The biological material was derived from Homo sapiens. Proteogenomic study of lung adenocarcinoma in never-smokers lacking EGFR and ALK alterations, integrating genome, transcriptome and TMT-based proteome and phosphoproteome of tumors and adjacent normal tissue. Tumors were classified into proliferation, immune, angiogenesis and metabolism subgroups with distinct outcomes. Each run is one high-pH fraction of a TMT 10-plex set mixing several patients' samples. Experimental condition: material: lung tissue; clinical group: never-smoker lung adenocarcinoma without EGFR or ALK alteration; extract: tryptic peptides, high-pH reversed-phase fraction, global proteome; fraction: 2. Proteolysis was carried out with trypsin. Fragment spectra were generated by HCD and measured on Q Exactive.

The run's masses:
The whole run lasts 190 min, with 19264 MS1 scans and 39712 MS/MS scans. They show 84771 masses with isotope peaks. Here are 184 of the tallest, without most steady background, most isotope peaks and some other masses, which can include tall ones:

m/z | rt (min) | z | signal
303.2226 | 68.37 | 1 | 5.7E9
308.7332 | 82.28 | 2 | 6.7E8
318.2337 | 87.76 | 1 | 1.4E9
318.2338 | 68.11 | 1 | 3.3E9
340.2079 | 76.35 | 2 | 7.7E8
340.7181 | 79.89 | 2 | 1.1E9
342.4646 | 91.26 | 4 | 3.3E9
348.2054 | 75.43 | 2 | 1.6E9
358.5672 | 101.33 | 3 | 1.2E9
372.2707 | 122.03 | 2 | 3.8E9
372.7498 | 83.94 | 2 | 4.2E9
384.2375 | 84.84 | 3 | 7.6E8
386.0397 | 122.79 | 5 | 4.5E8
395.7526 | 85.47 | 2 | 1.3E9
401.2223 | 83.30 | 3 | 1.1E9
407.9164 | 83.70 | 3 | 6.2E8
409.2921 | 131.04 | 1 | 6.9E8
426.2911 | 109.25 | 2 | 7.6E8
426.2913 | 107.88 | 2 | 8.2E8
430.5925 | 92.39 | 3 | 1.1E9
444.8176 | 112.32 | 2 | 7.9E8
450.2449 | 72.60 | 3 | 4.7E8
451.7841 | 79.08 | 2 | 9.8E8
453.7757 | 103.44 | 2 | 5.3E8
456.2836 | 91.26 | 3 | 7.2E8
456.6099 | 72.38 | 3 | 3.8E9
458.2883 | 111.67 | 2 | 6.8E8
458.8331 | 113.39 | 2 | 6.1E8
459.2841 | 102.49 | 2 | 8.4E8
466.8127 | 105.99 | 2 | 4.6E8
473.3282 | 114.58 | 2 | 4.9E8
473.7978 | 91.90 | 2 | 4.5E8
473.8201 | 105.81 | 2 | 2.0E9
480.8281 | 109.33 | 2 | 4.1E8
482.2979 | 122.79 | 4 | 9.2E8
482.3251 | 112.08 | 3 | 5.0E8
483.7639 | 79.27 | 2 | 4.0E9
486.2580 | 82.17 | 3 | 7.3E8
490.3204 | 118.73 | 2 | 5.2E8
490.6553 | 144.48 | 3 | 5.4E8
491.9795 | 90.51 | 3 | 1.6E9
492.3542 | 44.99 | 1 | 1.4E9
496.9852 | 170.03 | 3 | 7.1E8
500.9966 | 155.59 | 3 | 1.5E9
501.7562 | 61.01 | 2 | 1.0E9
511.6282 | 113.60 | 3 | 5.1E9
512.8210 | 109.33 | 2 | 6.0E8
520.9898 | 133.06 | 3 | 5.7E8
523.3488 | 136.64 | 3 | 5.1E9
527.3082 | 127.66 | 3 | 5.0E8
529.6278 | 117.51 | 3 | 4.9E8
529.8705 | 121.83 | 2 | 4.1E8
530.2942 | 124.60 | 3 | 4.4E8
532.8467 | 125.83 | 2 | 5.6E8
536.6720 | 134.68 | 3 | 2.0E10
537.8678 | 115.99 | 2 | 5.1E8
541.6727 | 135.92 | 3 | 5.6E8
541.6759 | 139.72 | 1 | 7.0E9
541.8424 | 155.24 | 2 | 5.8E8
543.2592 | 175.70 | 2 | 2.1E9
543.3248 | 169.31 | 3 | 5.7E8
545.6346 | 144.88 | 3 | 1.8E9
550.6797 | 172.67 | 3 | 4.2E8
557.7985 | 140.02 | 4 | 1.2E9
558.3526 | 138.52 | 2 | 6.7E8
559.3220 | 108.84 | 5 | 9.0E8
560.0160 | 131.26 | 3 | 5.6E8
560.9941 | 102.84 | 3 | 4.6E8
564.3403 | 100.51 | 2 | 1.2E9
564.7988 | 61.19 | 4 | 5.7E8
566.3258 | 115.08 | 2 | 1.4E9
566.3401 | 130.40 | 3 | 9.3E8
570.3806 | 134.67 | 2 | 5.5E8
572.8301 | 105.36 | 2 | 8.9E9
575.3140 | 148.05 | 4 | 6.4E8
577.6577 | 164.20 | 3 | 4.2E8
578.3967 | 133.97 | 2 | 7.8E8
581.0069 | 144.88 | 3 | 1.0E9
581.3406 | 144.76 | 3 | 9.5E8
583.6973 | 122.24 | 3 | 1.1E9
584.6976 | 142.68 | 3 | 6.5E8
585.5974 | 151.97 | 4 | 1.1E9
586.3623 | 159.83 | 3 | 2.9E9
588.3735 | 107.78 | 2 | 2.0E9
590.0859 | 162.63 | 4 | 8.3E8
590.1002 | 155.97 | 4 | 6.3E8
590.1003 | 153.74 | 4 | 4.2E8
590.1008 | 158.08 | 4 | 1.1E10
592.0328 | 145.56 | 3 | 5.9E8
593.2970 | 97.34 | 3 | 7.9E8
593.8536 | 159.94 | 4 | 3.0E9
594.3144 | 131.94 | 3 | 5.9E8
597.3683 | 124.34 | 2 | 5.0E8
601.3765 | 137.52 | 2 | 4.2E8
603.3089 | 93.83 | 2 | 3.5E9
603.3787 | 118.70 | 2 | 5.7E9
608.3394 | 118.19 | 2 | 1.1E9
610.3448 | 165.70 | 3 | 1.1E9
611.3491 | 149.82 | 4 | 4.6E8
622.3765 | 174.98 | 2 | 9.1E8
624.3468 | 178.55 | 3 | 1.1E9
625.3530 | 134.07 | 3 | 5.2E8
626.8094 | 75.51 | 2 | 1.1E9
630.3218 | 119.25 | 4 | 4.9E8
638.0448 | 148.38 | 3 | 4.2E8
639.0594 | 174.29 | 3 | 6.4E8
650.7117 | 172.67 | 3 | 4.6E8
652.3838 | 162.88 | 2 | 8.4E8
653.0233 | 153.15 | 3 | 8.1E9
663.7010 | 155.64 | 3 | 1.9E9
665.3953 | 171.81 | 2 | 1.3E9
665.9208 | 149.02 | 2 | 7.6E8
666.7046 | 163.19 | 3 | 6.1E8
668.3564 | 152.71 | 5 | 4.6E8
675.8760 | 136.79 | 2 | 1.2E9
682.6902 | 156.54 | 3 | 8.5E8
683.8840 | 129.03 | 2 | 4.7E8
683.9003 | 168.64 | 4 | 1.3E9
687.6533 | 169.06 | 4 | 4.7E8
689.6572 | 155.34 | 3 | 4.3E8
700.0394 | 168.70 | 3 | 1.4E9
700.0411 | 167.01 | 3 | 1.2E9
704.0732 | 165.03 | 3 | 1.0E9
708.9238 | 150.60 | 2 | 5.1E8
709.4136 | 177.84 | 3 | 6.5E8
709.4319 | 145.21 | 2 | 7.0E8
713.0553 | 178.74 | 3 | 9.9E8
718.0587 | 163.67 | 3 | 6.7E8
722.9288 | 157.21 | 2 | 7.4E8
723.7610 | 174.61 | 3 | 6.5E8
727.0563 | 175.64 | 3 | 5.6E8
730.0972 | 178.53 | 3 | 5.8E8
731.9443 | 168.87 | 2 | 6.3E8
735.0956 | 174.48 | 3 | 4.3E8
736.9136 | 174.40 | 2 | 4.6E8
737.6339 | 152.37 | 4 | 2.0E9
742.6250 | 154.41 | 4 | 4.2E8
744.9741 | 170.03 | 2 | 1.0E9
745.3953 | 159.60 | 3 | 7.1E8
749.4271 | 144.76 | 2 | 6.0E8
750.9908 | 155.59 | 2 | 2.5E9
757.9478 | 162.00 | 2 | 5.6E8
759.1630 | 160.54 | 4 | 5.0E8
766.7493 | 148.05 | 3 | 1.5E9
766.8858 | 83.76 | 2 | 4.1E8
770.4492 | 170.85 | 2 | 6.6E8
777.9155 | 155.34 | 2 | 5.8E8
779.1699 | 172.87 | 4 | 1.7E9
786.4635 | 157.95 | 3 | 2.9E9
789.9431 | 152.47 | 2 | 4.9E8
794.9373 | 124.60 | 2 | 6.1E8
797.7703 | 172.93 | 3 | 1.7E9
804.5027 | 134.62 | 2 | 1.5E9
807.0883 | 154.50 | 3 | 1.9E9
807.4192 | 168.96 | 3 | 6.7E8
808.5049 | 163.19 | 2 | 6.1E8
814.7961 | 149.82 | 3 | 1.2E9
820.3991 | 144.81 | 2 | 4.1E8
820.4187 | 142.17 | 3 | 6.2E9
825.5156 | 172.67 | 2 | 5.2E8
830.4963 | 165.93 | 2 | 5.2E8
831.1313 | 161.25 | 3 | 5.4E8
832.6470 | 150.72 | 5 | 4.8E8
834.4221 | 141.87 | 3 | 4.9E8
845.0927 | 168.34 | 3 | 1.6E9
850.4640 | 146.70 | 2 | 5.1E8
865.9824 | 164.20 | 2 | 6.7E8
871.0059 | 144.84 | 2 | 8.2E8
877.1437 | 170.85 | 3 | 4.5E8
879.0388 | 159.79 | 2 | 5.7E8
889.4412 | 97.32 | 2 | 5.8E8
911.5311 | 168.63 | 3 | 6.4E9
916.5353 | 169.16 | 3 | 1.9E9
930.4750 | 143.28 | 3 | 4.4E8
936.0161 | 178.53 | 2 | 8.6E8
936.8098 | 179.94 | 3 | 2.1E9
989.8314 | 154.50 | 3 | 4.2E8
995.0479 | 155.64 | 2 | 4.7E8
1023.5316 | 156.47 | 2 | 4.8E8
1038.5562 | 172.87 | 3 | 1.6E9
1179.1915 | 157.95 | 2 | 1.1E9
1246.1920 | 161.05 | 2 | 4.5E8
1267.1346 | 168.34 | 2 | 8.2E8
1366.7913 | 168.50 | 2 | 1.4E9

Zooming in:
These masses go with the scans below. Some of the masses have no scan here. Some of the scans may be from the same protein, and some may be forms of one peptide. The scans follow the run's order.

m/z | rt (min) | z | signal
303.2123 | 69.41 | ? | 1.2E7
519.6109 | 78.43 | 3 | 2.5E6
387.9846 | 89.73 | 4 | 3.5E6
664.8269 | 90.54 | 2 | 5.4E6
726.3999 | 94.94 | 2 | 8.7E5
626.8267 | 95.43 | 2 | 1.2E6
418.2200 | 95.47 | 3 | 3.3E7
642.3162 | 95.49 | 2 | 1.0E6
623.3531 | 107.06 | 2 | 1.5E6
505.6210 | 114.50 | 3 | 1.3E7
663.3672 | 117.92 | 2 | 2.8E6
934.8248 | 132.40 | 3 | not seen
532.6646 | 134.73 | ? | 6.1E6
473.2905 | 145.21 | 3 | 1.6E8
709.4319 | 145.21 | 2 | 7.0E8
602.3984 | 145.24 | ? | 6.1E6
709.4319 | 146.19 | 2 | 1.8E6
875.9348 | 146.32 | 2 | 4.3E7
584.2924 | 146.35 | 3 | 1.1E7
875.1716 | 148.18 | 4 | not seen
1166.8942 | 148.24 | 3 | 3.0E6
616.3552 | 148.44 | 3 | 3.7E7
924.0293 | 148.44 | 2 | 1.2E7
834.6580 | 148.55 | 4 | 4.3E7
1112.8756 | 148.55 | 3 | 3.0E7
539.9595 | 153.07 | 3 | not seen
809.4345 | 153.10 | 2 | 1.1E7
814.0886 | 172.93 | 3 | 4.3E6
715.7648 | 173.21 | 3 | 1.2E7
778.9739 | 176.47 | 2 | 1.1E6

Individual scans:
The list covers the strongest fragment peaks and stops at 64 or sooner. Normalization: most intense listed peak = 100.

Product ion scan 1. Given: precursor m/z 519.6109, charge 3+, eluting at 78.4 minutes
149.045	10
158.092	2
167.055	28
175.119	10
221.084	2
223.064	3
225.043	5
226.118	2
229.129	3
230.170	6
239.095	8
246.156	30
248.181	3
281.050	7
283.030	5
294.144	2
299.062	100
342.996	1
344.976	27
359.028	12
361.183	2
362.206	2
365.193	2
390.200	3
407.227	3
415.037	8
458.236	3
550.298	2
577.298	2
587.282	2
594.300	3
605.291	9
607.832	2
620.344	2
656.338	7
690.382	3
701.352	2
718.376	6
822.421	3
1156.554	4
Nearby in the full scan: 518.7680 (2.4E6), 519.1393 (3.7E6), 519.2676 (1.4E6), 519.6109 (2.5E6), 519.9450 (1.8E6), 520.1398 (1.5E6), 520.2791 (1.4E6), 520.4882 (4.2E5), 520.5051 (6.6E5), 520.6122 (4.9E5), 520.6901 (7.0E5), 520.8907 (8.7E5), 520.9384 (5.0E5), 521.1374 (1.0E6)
Marked peaks:
  158.092 y1-NH3
  175.119 y1
  229.129 y2-NH3
  230.170 tag ion
  246.156 y2
  361.183 y3
  362.206 a1
  390.200 b1
  458.236 y4
  550.298 b7++
  577.298 a3
  587.282 b3-H2O
  594.300 int. PQRPN(deam)
  605.291 b3
  656.338 b9++
  690.382 a4
  701.352 b4-NH3
  718.376 b4
  822.421 y7-NH3
Assignment: (tmt)-C(cam)QSLPQRPN(deam)AR
Posterior probability: 99%
Source protein: Laminin subunit beta-3 (LAMB3, Q13751)

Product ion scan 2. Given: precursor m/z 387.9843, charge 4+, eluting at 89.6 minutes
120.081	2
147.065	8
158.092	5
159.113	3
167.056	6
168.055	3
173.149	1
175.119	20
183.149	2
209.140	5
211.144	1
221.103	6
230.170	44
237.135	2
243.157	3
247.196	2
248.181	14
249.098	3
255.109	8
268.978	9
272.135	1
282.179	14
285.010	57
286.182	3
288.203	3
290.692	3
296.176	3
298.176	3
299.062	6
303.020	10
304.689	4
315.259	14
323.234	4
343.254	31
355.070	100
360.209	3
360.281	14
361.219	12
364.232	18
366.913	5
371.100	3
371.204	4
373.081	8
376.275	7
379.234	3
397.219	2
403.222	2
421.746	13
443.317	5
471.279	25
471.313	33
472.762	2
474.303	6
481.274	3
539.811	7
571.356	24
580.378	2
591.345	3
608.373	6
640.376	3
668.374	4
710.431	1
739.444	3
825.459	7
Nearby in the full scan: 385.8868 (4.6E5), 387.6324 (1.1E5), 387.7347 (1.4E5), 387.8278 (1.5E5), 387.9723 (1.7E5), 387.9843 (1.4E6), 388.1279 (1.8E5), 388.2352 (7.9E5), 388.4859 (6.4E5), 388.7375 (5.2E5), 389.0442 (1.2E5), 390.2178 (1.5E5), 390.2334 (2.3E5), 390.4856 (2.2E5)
Marked peaks:
  158.092 y1-NH3
  175.119 y1
  183.149 int. PL-CO
  209.140 int. HV-CO
  211.144 int. PL
  230.170 tag ion
  237.135 int. HV
  243.157 y6+++
  272.135 int. DR
  286.182 y5++
  296.176 b3-NH3++
  298.176 int. PLS
  304.689 b3++
  315.259 a1
  343.254 b1
  360.209 y9+++
  361.219 y3
  364.232 y6++
  371.204 int. VDR
  403.222 b5-NH3++
  421.746 y7++
  443.317 a2
  471.279 y8++
  471.313 b2
  474.303 y4
  481.274 b6-NH3++
  539.811 y9++
  571.356 y5
  580.378 a3
  591.345 b3-NH3
  608.373 b3
  710.431 y6-NH3
  825.459 y7-NH3
Assignment: (tmt)-LQHVDRPLSVR
Posterior probability: 99%
Source protein: Platelet-derived growth factor receptor beta (PDGFRB, P09619)

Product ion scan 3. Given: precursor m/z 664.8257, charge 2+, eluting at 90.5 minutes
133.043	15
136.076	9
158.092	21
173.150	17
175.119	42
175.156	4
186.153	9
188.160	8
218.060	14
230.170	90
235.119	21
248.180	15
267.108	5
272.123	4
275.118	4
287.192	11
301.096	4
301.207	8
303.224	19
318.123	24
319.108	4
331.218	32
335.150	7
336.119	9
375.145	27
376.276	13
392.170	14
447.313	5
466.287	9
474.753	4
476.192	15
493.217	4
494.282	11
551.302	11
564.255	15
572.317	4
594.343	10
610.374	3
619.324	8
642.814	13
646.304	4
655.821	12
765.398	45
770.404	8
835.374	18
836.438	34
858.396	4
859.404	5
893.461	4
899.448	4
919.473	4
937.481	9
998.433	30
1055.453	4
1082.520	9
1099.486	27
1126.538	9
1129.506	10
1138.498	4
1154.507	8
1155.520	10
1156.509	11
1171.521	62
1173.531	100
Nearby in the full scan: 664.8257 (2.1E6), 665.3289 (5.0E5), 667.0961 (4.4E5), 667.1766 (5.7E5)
Marked peaks:
  133.043 imm. C(cam)
  136.076 imm. Y
  158.092 y1-NH3
  175.119 y1
  218.060 int. GC(cam)
  230.170 tag ion
  272.123 int. GDV
  301.096 int. TGC(cam)-H2O
  303.224 a1
  318.123 y2-NH3
  319.108 int. TGC(cam)
  331.218 b1
  335.150 y2
  336.119 int. YGD
  375.145 y3-NH3
  392.170 y3
  466.287 a2
  476.192 y4-NH3
  493.217 y4
  494.282 b2
  551.302 b3
  564.255 y5
  646.304 y6-NH3
  655.821 prec-H2O++
  765.398 b5
  835.374 y8
  836.438 b6
  919.473 b7-H2O
  937.481 b7
  998.433 y9
Assignment: (tmt)-TYGDVATGC(cam)R
Posterior probability: 99%
Source protein: Laminin subunit beta-3 (LAMB3, Q13751)

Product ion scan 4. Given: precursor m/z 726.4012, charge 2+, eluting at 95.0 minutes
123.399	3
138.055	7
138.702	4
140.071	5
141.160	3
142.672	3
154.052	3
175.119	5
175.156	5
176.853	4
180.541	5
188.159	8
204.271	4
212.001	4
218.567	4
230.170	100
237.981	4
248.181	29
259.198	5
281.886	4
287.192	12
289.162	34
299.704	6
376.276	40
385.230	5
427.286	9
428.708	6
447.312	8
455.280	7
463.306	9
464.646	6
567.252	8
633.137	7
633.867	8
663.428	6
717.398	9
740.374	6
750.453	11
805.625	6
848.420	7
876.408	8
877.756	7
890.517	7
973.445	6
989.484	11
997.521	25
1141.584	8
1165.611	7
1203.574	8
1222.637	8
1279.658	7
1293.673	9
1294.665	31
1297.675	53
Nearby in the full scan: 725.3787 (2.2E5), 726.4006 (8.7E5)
Marked peaks:
  230.170 tag ion
  259.198 a1
  287.192 b1
  376.276 y1
  427.286 a3
  455.280 b3
  463.306 y2
  663.428 y4
  717.398 prec-H2O++
  750.453 y5
  876.408 b7
  989.484 b8
  997.521 y7
  1165.611 y9
Assignment: (tmt)-GPASC(cam)SSLSK(tmt)
Posterior probability: 99%
Source protein: Rho guanine nucleotide exchange factor 6 (ARHGEF6, Q15052)

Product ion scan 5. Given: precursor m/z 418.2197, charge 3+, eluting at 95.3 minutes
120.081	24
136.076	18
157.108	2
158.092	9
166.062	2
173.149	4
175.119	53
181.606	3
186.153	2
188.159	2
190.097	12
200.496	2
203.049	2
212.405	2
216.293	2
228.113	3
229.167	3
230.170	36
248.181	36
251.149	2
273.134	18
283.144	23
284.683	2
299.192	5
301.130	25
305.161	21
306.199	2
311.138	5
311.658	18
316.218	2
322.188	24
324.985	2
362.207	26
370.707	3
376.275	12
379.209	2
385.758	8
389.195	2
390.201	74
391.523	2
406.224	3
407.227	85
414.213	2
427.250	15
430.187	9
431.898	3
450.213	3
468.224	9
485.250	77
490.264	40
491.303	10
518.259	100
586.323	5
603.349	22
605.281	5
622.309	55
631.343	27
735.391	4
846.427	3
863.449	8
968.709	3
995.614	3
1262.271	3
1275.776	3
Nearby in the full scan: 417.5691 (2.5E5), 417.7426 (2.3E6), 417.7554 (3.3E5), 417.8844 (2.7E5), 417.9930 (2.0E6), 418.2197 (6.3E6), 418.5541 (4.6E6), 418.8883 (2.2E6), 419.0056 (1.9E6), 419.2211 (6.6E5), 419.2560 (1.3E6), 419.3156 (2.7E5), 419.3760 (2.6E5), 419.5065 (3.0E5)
Marked peaks:
  120.081 imm. F
  136.076 imm. Y
  157.108 y1-H2O
  158.092 y1-NH3
  175.119 y1
  230.170 tag ion
  251.149 int. LH
  273.134 int. HY-CO
  283.144 int. YF-CO
  301.130 int. HY
  305.161 y2-NH3
  311.138 int. YF
  311.658 y4++
  322.188 y2
  362.207 a1
  379.209 int. QLH
  390.201 b1
  414.213 int. LHY
  468.224 y3-NH3
  485.250 y3
  490.264 a2
  518.259 b2
  603.349 a3
  605.281 y4-NH3
  622.309 y4
  631.343 b3
  735.391 y5
  846.427 y6-NH3
  863.449 y6
Assignment: (tmt)-C(cam)QLHYFR
Posterior probability: 99%
Source protein: Laminin subunit beta-3 (LAMB3, Q13751)

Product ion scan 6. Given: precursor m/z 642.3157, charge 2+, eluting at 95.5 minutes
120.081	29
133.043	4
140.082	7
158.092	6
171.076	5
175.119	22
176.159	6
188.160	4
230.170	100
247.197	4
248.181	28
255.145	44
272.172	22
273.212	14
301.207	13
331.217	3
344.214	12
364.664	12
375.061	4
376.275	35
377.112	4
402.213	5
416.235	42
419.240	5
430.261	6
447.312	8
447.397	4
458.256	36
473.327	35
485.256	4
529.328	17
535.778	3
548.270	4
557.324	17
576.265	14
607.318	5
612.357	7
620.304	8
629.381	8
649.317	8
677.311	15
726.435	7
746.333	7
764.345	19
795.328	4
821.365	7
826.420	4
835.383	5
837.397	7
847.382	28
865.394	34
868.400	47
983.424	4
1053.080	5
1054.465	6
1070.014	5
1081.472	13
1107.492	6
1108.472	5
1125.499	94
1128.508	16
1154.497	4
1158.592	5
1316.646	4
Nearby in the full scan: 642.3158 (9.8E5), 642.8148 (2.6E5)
Marked peaks:
  120.081 imm. F
  133.043 imm. C(cam)
  158.092 y1-NH3
  175.119 y1
  230.170 tag ion
  255.145 y2-NH3
  272.172 y2
  273.212 a1
  301.207 b1
  377.112 int. DC(cam)T
  402.213 y3-NH3
  416.235 b2
  419.240 y3
  548.270 a3
  576.265 b3
  607.318 y5
  649.317 a4
  677.311 b4
  746.333 b5-H2O
  764.345 b5
  837.397 a6
  847.382 b6-H2O
  865.394 b6
  868.400 y7
  983.424 y8
Assignment: (tmt)-ADC(cam)TSTFPR
Posterior probability: 99%
Source protein: Laminin subunit beta-3 (LAMB3, Q13751)

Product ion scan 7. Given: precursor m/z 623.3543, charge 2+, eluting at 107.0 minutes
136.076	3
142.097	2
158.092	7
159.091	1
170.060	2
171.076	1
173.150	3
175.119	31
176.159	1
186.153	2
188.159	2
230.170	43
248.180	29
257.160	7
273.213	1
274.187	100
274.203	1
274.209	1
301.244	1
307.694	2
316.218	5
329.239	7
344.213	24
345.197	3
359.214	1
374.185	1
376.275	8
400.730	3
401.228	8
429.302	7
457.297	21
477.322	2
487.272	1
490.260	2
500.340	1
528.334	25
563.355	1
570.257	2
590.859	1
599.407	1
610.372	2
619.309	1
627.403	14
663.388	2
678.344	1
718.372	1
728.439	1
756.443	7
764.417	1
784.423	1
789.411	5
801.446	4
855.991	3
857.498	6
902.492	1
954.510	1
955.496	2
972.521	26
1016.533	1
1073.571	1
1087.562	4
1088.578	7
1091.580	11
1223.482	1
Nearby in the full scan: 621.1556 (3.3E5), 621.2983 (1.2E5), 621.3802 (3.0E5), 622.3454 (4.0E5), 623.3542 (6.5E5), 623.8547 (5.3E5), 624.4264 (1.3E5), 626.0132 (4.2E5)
Marked peaks:
  158.092 y1-NH3
  175.119 y1
  230.170 tag ion
  257.160 y2-NH3
  274.187 y2
  316.218 a1
  344.213 b1
  429.302 a2
  457.297 b2
  490.260 y4
  500.340 a3
  528.334 b3
  599.407 a4
  610.372 b4-NH3
  619.309 y5
  627.403 b4
  718.372 y6
  756.443 b5
  789.411 y7
  857.498 b6
  902.492 y8
  954.510 b7-H2O
  955.496 b7-NH3
  972.521 b7
Assignment: (tmt)-NIAVETDVR
Posterior probability: 99%
Source protein: Ashwin (C2orf49, Q9BVC5)

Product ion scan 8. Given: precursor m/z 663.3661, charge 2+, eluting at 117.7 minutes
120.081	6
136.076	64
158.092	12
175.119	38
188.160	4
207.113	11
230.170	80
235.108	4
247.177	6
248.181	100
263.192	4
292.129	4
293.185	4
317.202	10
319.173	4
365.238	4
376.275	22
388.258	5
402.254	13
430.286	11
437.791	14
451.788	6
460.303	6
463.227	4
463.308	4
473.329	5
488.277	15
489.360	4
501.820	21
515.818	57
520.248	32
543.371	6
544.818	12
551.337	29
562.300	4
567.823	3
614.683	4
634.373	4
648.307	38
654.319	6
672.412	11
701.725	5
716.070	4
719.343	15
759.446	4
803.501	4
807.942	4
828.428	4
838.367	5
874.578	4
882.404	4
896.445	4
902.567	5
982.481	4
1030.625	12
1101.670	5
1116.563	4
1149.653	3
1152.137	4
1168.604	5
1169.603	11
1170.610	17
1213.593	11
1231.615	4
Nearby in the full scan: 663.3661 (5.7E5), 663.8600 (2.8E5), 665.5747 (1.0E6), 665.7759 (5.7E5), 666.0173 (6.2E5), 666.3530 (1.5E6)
Marked peaks:
  136.076 imm. Y
  158.092 y1-NH3
  175.119 y1
  230.170 tag ion
  317.202 b1
  430.286 b2
  543.371 b3
  654.319 y5
  672.412 b4
  759.446 b5
  896.445 y7
Assignment: (tmt)-SLLESTYQR
Posterior probability: 70%
Not ruled out: something unlisted [30%]
Source protein: Paired amphipathic helix protein Sin3a (SIN3A, Q96ST3), if the peptide is right

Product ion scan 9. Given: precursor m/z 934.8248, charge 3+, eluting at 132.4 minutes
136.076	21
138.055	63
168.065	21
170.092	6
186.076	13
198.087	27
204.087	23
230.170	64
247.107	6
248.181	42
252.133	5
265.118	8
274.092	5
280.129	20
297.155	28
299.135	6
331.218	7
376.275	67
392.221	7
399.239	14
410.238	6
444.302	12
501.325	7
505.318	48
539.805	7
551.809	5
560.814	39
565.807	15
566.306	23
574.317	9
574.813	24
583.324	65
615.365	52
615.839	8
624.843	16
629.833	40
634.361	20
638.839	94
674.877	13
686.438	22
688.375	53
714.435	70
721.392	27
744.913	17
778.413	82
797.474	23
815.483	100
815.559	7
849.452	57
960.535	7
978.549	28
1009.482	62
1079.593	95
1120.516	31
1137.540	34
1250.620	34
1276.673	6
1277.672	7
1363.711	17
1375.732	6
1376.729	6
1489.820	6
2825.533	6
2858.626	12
Marked peaks:
  136.076 imm. Y
  230.170 tag ion
  247.107 int. TY-H2O
  265.118 int. TY
  331.218 b1
  376.275 y1
  444.302 b2
  501.325 b3
  505.318 y2
  615.365 b4
  634.361 y3
  686.438 a5
  714.435 b5
  721.392 y4
  778.413 y5
  797.474 b6-H2O
  815.483 b6
  849.452 y6
  960.535 b7-H2O
  978.549 b7
  1009.482 y7
  1120.516 y8-NH3
  1137.540 y8
  1250.620 y9
  1276.673 b10-CH4SO
  1277.672 b10-CH4SO M+1
  1363.711 y10
  1375.732 b11-CH4SO
  1376.729 b11-CH4SO M+1
Assignment: (tmt)-TLGNVTYM(ox)SQVLIQC(cam)AGSEEK(tmt)
Posterior probability: 90%
Source protein: Rho guanine nucleotide exchange factor 7 (ARHGEF7, Q14155)

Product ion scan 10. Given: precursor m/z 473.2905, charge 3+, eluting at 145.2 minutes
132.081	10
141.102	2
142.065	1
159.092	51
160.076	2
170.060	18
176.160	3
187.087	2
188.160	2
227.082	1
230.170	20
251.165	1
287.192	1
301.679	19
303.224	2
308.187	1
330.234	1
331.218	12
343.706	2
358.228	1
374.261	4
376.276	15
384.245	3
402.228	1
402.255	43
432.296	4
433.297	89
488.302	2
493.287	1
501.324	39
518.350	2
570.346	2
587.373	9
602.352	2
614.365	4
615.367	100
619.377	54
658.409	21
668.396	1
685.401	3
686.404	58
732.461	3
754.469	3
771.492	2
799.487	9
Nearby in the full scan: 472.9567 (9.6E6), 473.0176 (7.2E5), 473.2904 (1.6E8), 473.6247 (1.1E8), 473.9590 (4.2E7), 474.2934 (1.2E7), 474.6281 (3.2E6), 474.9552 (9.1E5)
Marked peaks:
  159.092 imm. W
  230.170 tag ion
  301.679 y3-NH3++
  303.224 a1
  331.218 b1
  374.261 a2
  376.276 y1
  384.245 b2-H2O
  402.255 b2
  433.297 y2
  501.324 b3
  587.373 a4
  602.352 y3-NH3
  615.367 b4
  619.377 y3
  658.409 a5
  668.396 b5-H2O
  686.404 b5
  732.461 y4
  771.492 a6
  799.487 b6
Assignment: (tmt)-TAVNALWGK(tmt)
Posterior probability: 99%
Source protein: Hemoglobin subunit delta (HBD, P02042) (or a close relative)

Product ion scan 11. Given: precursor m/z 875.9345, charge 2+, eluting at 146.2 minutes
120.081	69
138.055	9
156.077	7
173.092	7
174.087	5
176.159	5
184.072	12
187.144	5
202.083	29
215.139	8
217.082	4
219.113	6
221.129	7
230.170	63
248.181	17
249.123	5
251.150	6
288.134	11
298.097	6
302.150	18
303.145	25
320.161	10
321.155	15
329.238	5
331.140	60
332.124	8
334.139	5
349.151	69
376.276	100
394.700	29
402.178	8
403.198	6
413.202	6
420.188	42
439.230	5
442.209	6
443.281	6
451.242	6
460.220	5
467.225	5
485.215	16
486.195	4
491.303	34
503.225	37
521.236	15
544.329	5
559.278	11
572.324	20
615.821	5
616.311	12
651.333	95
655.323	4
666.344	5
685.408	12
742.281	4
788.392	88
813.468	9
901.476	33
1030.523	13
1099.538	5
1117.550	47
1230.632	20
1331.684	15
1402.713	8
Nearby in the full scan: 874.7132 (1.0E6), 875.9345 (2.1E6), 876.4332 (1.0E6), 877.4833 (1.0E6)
Marked peaks:
  120.081 imm. F
  217.082 int. SE
  221.129 int. TF-CO
  230.170 tag ion
  249.123 int. TF
  251.150 int. LH
  288.134 b3-H2O
  298.097 int. HC(cam)
  376.276 y1
  467.225 int. SELH
  491.303 y2
  503.225 b5-H2O
  521.236 b5
  559.278 y7++
  615.821 y8++
  616.311 b6-H2O
  651.333 y3
  788.392 y4
  901.476 y5
  1030.523 y6
  1099.538 y7-H2O
  1117.550 y7
  1230.632 y8
Assignment: GTFSQLSELHC(cam)DK(tmt)
Posterior probability: 99%
Source protein: Hemoglobin subunit delta (HBD, P02042) (or a close relative)

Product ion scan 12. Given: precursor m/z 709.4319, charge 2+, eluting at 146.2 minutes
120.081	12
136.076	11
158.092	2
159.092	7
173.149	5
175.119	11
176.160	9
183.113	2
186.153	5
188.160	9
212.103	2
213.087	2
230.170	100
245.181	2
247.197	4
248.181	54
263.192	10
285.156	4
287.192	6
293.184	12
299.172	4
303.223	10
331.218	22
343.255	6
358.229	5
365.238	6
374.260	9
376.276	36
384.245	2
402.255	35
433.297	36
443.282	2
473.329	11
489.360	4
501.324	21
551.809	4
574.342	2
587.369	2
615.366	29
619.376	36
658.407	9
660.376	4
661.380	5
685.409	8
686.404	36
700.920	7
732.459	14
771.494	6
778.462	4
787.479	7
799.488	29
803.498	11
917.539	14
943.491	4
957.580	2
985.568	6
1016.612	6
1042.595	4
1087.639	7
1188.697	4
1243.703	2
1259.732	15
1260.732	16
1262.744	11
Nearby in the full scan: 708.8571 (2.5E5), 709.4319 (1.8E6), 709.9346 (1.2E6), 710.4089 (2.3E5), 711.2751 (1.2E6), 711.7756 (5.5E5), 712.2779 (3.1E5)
The same neutral mass as scan 10, in a different charge state. The peaks in common include scan 10's b3, b4, b5, b6, y1, y2, y3 and y4.
Marked peaks:
  159.092 imm. W
  230.170 tag ion
  285.156 int. AVN
  299.172 int. NAL
  303.223 a1
  331.218 b1
  374.260 a2
  376.276 y1
  384.245 b2-H2O
  402.255 b2
  433.297 y2
  473.329 a3
  501.324 b3
  587.369 a4
  615.366 b4
  619.376 y3
  658.407 a5
  686.404 b5
  700.920 prec-NH3++
  732.459 y4
  771.494 a6
  799.488 b6
  803.498 y5
  917.539 y6
  985.568 b7
  1016.612 y7
  1042.595 b8
  1087.639 y8
Assignment: (tmt)-TAVNALWGK(tmt)
Posterior probability: 99%
Source protein: Hemoglobin subunit delta (HBD, P02042) (or a close relative)

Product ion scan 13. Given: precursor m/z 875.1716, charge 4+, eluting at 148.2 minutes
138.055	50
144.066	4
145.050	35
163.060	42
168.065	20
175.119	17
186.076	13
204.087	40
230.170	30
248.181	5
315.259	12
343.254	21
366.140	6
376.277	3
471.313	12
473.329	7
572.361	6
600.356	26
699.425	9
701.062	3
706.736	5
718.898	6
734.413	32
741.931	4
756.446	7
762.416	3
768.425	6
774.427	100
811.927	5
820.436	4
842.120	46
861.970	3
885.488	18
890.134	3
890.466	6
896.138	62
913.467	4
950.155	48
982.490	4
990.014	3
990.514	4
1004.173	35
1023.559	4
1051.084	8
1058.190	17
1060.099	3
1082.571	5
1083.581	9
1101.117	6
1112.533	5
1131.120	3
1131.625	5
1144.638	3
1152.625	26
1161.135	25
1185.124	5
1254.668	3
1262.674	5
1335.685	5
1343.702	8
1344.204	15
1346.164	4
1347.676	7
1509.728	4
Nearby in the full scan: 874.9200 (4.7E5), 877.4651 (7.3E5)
Marked peaks:
  138.055 ox HexNAc fragment
  144.066 ox HexNAc fragment
  168.065 ox HexNAc-2H2O
  175.119 y1
  186.076 ox HexNAc-H2O
  204.087 ox HexNAc
  230.170 tag ion
  315.259 a1
  343.254 b1
  366.140 ox HexHexNAc
  471.313 b2
  572.361 a3
  600.356 b3
  699.425 b4
  706.736 Y0+++
  741.931 b11++
  756.446 b5
  842.120 Y2+++
  885.488 b6
  896.138 Y3+++
  950.155 Y4+++
  1004.173 Y5+++
  1161.135 Y1++
  1262.674 Y2++
  1343.702 Y3++
  1344.204 Y3++ M+1
Assignment: (tmt)-IQEVGEITNLRVN(HexNAc2Hex6)FTR picked at isotope +1
Posterior probability: 90%
Source protein: Laminin subunit beta-3 (LAMB3, Q13751)

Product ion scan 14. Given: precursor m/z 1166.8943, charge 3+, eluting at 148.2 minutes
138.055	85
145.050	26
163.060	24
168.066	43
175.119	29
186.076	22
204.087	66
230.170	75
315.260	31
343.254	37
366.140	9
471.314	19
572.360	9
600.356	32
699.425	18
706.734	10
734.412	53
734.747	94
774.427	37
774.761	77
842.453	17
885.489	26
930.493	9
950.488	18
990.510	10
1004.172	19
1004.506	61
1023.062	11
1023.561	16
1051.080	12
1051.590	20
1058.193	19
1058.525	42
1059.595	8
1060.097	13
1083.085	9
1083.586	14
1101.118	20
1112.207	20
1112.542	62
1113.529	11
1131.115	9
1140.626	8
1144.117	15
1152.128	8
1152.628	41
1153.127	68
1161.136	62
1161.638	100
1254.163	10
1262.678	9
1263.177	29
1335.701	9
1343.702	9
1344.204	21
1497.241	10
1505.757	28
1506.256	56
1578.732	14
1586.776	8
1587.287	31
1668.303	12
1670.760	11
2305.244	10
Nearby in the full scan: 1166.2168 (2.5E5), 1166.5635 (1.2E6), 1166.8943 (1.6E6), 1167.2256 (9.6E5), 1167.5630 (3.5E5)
Marked peaks:
  138.055 ox HexNAc fragment
  168.066 ox HexNAc-2H2O
  175.119 y1
  186.076 ox HexNAc-H2O
  204.087 ox HexNAc
  230.170 tag ion
  315.260 a1
  343.254 b1
  366.140 ox HexHexNAc
  471.314 b2
  572.360 a3
  600.356 b3
  699.425 b4
  706.734 Y0+++
  885.489 b6
  1004.172 Y5+++
  1004.506 Y5+++ M+1
  1059.595 Y0++
  1060.097 Y0++ M+1
  1161.136 Y1++
  1161.638 Y1++ M+1
  1262.678 Y2++
  1263.177 Y2++ M+1
  1343.702 Y3++
  1344.204 Y3++ M+1
  1505.757 Y5++
  1506.256 Y5++ M+1
Assignment: (tmt)-IQEVGEITNLRVN(HexNAc2Hex6)FTR picked at isotope +2
Posterior probability: 90%
Source protein: Laminin subunit beta-3 (LAMB3, Q13751)

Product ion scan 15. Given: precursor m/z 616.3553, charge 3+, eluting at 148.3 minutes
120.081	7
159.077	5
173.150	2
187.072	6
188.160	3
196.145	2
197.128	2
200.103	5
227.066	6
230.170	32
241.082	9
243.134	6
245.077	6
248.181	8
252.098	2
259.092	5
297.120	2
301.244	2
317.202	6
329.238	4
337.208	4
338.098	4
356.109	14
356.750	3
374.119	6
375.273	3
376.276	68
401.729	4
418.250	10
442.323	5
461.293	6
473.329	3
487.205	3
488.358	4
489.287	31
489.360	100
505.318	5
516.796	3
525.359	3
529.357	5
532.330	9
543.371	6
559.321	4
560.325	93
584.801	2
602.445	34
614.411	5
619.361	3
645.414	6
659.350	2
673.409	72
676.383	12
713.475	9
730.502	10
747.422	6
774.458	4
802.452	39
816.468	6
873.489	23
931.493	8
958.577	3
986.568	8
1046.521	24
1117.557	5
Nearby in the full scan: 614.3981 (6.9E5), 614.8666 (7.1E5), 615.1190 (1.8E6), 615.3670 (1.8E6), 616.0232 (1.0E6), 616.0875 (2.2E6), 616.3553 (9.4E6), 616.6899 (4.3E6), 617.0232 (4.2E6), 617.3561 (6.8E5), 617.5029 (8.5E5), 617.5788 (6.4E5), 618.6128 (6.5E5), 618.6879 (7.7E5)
Marked peaks:
  159.077 int. DA-CO
  187.072 int. DA
  200.103 int. AQ
  227.066 int. ED-H2O
  230.170 tag ion
  241.082 int. EE-H2O
  243.134 int. LE
  245.077 int. ED
  259.092 int. EE
  317.202 b1
  356.109 int. EED-H2O
  374.119 int. EED
  376.276 y1
  418.250 b2
  461.293 a3
  487.205 int. LEED
  489.287 b3
  489.360 y2
  532.330 a4
  560.325 b4
  602.445 y3
  645.414 a5
  673.409 b5
  713.475 y4-NH3
  730.502 y4
  774.458 a6
  802.452 b6
  931.493 b7
  1046.521 b8
  1117.557 b9
Assignment: (tmt)-STAALEEDAQILK(tmt)
Posterior probability: 99%
Source protein: Rho guanine nucleotide exchange factor 7 (ARHGEF7, Q14155) (or a close relative)

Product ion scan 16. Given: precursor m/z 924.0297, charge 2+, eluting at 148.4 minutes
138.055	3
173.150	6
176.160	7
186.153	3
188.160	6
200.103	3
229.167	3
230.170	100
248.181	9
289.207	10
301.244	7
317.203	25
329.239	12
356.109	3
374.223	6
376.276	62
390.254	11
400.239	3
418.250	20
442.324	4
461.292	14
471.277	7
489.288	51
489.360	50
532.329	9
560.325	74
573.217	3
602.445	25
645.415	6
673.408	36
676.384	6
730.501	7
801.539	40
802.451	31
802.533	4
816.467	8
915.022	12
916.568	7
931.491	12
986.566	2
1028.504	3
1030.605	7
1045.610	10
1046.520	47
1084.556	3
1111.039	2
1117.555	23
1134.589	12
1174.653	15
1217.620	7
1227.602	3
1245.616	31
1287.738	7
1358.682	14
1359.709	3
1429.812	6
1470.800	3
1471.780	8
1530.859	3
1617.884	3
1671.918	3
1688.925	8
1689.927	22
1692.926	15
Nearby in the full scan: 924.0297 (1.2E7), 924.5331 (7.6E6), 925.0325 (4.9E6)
The same neutral mass as scan 15, at another charge and at about the same time. Shared peaks include that scan's b6, b7, b8, b9, y1, y2, y3 and y4.
Marked peaks:
  200.103 int. AQ
  230.170 tag ion
  289.207 a1
  317.203 b1
  376.276 y1
  390.254 a2
  400.239 b2-H2O
  418.250 b2
  461.292 a3
  471.277 b3-H2O
  489.288 b3
  489.360 y2
  532.329 a4
  560.325 b4
  602.445 y3
  645.415 a5
  673.408 b5
  730.501 y4
  801.539 y5
  802.451 b6
  915.022 prec-H2O++
  916.568 y6
  931.491 b7
  1028.504 b8-H2O
  1045.610 y7
  1046.520 b8
  1117.555 b9
  1174.653 y8
  1217.620 a10
  1227.602 b10-H2O
  1245.616 b10
  1287.738 y9
  1429.812 y11
  1471.780 b12
  1530.859 y12
Assignment: (tmt)-STAALEEDAQILK(tmt)
Posterior probability: 99%
Source protein: Rho guanine nucleotide exchange factor 7 (ARHGEF7, Q14155) (or a close relative)

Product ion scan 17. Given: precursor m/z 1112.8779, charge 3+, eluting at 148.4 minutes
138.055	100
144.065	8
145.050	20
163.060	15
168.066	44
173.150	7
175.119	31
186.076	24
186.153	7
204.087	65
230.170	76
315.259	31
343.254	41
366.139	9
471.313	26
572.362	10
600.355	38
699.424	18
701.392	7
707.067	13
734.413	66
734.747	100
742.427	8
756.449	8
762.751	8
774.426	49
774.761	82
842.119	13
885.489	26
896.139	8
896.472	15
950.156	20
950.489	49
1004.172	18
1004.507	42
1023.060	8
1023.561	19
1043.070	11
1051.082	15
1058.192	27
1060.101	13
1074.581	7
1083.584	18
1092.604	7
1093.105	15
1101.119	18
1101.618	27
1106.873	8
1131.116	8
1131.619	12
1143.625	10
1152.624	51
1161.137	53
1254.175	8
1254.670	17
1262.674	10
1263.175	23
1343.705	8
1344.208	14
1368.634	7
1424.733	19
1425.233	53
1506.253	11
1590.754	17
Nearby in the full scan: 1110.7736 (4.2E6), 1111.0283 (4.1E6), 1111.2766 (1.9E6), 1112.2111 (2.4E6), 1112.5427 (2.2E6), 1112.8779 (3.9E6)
Marked peaks:
  138.055 ox HexNAc fragment
  144.065 ox HexNAc fragment
  168.066 ox HexNAc-2H2O
  175.119 y1
  186.076 ox HexNAc-H2O
  204.087 ox HexNAc
  230.170 tag ion
  315.259 a1
  343.254 b1
  366.139 ox HexHexNAc
  471.313 b2
  572.362 a3
  600.355 b3
  699.424 b4
  756.449 b5
  842.119 Y2+++
  885.489 b6
  896.139 Y3+++
  896.472 Y3+++ M+1
  950.156 Y4+++
  950.489 Y4+++ M+1
  1004.172 Y5+++
  1004.507 Y5+++ M+1
  1161.137 Y1++
  1262.674 Y2++
  1263.175 Y2++ M+1
  1343.705 Y3++
  1344.208 Y3++ M+1
  1424.733 Y4++
  1425.233 Y4++ M+1
Assignment: (tmt)-IQEVGEITNLRVN(HexNAc2Hex5)FTR picked at isotope +2
Posterior probability: 90%
Source protein: Laminin subunit beta-3 (LAMB3, Q13751)

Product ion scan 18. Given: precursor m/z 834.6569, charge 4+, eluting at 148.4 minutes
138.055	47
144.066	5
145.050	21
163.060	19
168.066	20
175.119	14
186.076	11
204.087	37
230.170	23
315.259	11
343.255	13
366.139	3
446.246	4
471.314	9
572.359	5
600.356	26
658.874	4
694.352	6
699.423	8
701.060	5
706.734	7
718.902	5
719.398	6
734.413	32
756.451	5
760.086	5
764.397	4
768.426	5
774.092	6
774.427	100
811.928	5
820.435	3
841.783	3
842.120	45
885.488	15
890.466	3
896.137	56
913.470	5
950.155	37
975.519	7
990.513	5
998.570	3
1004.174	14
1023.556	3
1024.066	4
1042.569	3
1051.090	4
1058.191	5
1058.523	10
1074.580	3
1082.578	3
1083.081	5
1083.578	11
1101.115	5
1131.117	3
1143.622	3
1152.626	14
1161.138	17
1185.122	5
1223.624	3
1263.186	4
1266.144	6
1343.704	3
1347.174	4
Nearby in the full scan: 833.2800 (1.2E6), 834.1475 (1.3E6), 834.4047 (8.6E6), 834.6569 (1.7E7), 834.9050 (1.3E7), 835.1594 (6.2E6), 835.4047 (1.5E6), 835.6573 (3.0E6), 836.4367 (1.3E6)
Marked peaks:
  138.055 ox HexNAc fragment
  144.066 ox HexNAc fragment
  168.066 ox HexNAc-2H2O
  175.119 y1
  186.076 ox HexNAc-H2O
  204.087 ox HexNAc
  230.170 tag ion
  315.259 a1
  343.255 b1
  366.139 ox HexHexNAc
  471.314 b2
  572.359 a3
  600.356 b3
  699.423 b4
  706.734 Y0+++
  756.451 b5
  842.120 Y2+++
  885.488 b6
  896.137 Y3+++
  950.155 Y4+++
  998.570 b7
  1004.174 Y5+++
  1161.138 Y1++
  1343.704 Y3++
Assignment: (tmt)-IQEVGEITNLRVN(HexNAc2Hex5)FTR picked at isotope +1
Posterior probability: 90%
Source protein: Laminin subunit beta-3 (LAMB3, Q13751)

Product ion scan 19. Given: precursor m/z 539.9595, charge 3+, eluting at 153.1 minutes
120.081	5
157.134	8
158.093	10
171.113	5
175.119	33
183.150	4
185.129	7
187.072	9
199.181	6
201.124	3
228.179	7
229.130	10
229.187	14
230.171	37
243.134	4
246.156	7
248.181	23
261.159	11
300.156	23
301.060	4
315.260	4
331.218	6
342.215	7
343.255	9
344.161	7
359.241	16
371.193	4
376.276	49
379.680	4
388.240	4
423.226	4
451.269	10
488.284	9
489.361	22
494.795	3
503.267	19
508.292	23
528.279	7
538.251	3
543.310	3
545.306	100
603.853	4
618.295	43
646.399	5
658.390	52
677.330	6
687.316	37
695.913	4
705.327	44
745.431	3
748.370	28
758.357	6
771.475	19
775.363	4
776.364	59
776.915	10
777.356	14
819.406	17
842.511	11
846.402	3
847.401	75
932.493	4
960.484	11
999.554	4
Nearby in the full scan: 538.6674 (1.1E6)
Marked peaks:
  157.134 int. AL-CO
  158.093 y1-NH3
  171.113 int. LG
  175.119 y1
  185.129 int. AL
  187.072 int. GE
  229.130 y2-NH3
  230.171 tag ion
  243.134 int. EL
  246.156 y2
  300.156 int. LGE
  331.218 b1
  342.215 y3-NH3
  359.241 y3
  371.193 int. GELA
  388.240 b2
  488.284 y4
  503.267 b3
  528.279 y5-NH3
  545.306 y5
  618.295 b4
  658.390 y6
  677.330 a5
  687.316 b5-H2O
  705.327 b5
  748.370 a6
  758.357 b6-H2O
  771.475 y7
  776.364 b6
  819.406 a7
  842.511 y8
  847.401 b7
  932.493 a8
  960.484 b8
Assignment: (tmt)-TGDDSAALLGELAR
Posterior probability: 99%
Source protein: Transmembrane protein 102 (TMEM102, Q8N9M5)

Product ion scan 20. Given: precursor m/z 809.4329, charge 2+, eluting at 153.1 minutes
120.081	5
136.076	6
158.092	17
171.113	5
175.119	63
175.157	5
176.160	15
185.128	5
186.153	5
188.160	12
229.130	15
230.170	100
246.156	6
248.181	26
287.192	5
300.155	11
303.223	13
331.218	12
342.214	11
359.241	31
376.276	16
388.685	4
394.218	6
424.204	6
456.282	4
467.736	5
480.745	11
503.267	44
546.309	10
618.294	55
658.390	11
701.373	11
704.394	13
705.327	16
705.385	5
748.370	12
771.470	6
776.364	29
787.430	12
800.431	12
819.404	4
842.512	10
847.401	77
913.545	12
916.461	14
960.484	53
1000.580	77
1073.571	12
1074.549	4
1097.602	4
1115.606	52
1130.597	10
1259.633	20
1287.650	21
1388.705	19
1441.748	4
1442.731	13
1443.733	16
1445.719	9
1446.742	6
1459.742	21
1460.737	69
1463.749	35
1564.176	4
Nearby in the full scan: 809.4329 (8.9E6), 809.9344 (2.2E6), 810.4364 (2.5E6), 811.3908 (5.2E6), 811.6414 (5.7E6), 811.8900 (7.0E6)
The same neutral mass as scan 19, at another charge and at about the same time. Shared peaks include scan 19's b7, b8, y1, y2, y3, y6, y7 and y8.
Marked peaks:
  158.092 y1-NH3
  171.113 int. LG
  175.119 y1
  185.128 int. AL
  229.130 y2-NH3
  230.170 tag ion
  246.156 y2
  300.155 int. LGE
  303.223 a1
  331.218 b1
  342.214 y3-NH3
  359.241 y3
  503.267 b3
  618.294 b4
  658.390 y6
  705.327 b5
  748.370 a6
  771.470 y7
  776.364 b6
  800.431 prec-H2O++
  819.404 a7
  842.512 y8
  847.401 b7
  913.545 y9
  960.484 b8
  1000.580 y10
  1073.571 b9
  1097.602 y11-H2O
  1115.606 y11
  1130.597 b10
  1259.633 b11
  1287.650 y13
Assignment: (tmt)-TGDDSAALLGELAR
Posterior probability: 99%
Source protein: Transmembrane protein 102 (TMEM102, Q8N9M5)

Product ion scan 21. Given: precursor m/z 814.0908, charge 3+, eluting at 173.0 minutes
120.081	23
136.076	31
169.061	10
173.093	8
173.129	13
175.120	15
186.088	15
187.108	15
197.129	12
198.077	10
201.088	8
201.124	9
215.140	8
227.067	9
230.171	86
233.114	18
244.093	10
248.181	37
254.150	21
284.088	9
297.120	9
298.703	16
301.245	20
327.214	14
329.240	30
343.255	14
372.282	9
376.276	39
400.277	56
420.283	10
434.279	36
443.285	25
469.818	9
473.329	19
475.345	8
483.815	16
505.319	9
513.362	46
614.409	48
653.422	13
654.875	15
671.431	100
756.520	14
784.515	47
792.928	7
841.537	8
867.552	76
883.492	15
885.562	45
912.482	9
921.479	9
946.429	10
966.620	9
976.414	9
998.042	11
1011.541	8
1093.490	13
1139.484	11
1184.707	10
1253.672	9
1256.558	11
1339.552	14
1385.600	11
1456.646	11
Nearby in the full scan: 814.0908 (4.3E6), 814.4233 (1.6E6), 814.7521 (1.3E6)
Marked peaks:
  120.081 imm. F
  136.076 imm. Y
  173.093 int. AE-CO
  173.129 int. TV-CO
  186.088 int. GQ
  197.129 int. LT-H2O
  201.088 int. AE
  201.124 int. TV
  215.140 int. LT
  230.171 tag ion
  233.114 y2
  244.093 int. DQ
  301.245 a1
  329.240 b1
  372.282 a2
  400.277 b2
  513.362 b3
  614.409 b4
  653.422 b5-H2O
  671.431 b5
  756.520 a6
  784.515 b6
  867.552 b7-H2O
  883.492 b14++
  885.562 b7
  946.429 y8
  966.620 b8-H2O
  1093.490 y9
  1184.707 b10
  1256.558 y10
  1385.600 y11
  1456.646 y12
Assignment: (tmt)-VALTGLTVAEYFRDQEGQDV
Posterior probability: 99%
Source protein: ATP synthase F(1) complex subunit beta, mitochondrial (ATP5F1B, P06576)

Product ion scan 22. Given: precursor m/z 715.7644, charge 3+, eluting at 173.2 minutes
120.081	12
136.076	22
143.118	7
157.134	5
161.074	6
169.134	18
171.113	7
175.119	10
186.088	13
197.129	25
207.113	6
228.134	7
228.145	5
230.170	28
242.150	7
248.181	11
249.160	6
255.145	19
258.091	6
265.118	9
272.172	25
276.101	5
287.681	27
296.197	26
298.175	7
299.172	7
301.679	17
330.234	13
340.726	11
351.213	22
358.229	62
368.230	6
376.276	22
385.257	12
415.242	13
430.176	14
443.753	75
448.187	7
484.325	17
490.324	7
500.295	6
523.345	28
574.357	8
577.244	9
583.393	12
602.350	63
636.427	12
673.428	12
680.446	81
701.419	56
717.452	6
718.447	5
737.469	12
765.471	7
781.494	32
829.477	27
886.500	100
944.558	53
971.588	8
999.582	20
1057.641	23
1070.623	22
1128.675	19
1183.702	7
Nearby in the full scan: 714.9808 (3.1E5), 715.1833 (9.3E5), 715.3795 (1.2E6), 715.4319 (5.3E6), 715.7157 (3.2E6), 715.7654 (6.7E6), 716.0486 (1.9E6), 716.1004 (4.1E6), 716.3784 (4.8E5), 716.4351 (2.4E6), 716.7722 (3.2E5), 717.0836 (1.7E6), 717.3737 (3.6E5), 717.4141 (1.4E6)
Marked peaks: no ion series assigned
Assignment: not identified

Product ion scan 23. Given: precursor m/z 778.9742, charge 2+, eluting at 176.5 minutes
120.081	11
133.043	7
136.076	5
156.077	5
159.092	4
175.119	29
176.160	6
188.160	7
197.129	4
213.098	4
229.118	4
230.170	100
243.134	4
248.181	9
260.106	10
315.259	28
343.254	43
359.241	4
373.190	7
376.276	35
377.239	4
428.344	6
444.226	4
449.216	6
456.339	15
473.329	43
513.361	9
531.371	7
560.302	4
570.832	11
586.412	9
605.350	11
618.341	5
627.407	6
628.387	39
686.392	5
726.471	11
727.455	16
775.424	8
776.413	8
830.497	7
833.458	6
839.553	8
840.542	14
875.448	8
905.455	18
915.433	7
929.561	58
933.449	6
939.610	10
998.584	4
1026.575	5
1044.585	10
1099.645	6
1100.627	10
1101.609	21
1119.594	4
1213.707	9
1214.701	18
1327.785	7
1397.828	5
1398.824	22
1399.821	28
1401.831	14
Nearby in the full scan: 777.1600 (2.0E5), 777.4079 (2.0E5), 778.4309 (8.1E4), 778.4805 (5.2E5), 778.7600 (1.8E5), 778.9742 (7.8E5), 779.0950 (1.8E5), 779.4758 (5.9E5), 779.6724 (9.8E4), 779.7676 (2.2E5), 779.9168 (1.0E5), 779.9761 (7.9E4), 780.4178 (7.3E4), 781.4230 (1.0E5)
Marked peaks:
  133.043 imm. C(cam)
  175.119 y1
  230.170 tag ion
  315.259 a1
  343.254 b1
  359.241 y3
  373.190 int. LVC(cam)
  428.344 a2
  444.226 int. C(cam)VLA
  456.339 b2
  513.361 b3
  618.341 y5
  628.387 b4
  727.455 b5
  830.497 y7
  840.542 b6
  929.561 y8
  939.610 b7
  1044.585 y9
  1099.645 b8
  1101.609 y10
  1214.701 y11
Assignment: (tmt)-LLGN(deam)VLVC(cam)VLAR
Posterior probability: 99%
Source protein: Hemoglobin subunit delta (HBD, P02042) (or a close relative)

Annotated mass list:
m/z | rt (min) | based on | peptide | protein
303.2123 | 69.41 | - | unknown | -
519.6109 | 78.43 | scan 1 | (tmt)-C(cam)QSLPQRPN(deam)AR | LAMB3
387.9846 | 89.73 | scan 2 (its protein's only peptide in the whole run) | (tmt)-LQHVDRPLSVR | PDGFRB (rests on one peptide)
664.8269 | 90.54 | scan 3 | (tmt)-TYGDVATGC(cam)R | LAMB3
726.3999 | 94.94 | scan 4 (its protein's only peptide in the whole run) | (tmt)-GPASC(cam)SSLSK(tmt) | ARHGEF6 (rests on one peptide)
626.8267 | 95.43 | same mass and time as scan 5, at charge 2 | (tmt)-C(cam)QLHYFR | LAMB3
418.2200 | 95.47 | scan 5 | (tmt)-C(cam)QLHYFR | LAMB3
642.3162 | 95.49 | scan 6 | (tmt)-ADC(cam)TSTFPR | LAMB3
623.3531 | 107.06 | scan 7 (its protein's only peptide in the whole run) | (tmt)-NIAVETDVR | C2orf49 (rests on one peptide)
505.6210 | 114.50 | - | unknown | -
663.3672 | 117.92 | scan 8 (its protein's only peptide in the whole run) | (tmt)-SLLESTYQR (uncertain) | SIN3A, if the peptide is right (rests on one peptide)
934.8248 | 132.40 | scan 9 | (tmt)-TLGNVTYM(ox)SQVLIQC(cam)AGSEEK(tmt) | ARHGEF7
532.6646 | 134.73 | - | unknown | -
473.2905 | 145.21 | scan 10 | (tmt)-TAVNALWGK(tmt) | HBD (or a close relative)
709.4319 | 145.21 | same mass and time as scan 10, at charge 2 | (tmt)-TAVNALWGK(tmt) | HBD (or a close relative)
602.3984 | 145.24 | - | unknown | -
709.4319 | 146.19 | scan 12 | (tmt)-TAVNALWGK(tmt) | HBD (or a close relative)
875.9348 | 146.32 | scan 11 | GTFSQLSELHC(cam)DK(tmt) | HBD (or a close relative)
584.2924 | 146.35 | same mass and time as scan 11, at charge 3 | GTFSQLSELHC(cam)DK(tmt) | HBD (or a close relative)
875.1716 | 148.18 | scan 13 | (tmt)-IQEVGEITNLRVN(HexNAc2Hex6)FTR picked at isotope +1 | LAMB3
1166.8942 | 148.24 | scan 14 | (tmt)-IQEVGEITNLRVN(HexNAc2Hex6)FTR picked at isotope +2 | LAMB3
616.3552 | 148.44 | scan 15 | (tmt)-STAALEEDAQILK(tmt) | ARHGEF7 (or a close relative)
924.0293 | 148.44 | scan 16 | (tmt)-STAALEEDAQILK(tmt) | ARHGEF7 (or a close relative)
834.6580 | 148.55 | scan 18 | (tmt)-IQEVGEITNLRVN(HexNAc2Hex5)FTR picked at isotope +1 | LAMB3
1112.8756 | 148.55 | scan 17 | (tmt)-IQEVGEITNLRVN(HexNAc2Hex5)FTR picked at isotope +2 | LAMB3
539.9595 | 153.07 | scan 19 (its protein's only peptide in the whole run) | (tmt)-TGDDSAALLGELAR | TMEM102 (rests on one peptide)
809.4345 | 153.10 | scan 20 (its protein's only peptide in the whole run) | (tmt)-TGDDSAALLGELAR | TMEM102 (rests on one peptide)
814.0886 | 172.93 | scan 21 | (tmt)-VALTGLTVAEYFRDQEGQDV | ATP5F1B
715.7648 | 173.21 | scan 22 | unknown | -
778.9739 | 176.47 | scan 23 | (tmt)-LLGN(deam)VLVC(cam)VLAR | HBD (or a close relative)

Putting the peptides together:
- Scans 1, 3, 5, 6, 13, 14, 17 and 18: 5 peptides of Laminin subunit beta-3 (LAMB3, Q13751). These scans cover residues 151-159, 173-183, 208-223, 358-364 and 523-532 of its 1172 residues.
- Scans 9, 15 and 16: 2 peptides of Rho guanine nucleotide exchange factor 7 (ARHGEF7, Q14155). These scans cover residues 476-496 and 703-715 of its 803 residues. 1 of the peptides could also come from a close relative.
- Scans 10, 11, 12 and 23: 3 peptides of Hemoglobin subunit delta (HBD, P02042). These scans cover residues 10-18, 84-96 and 106-117 of its 147 residues.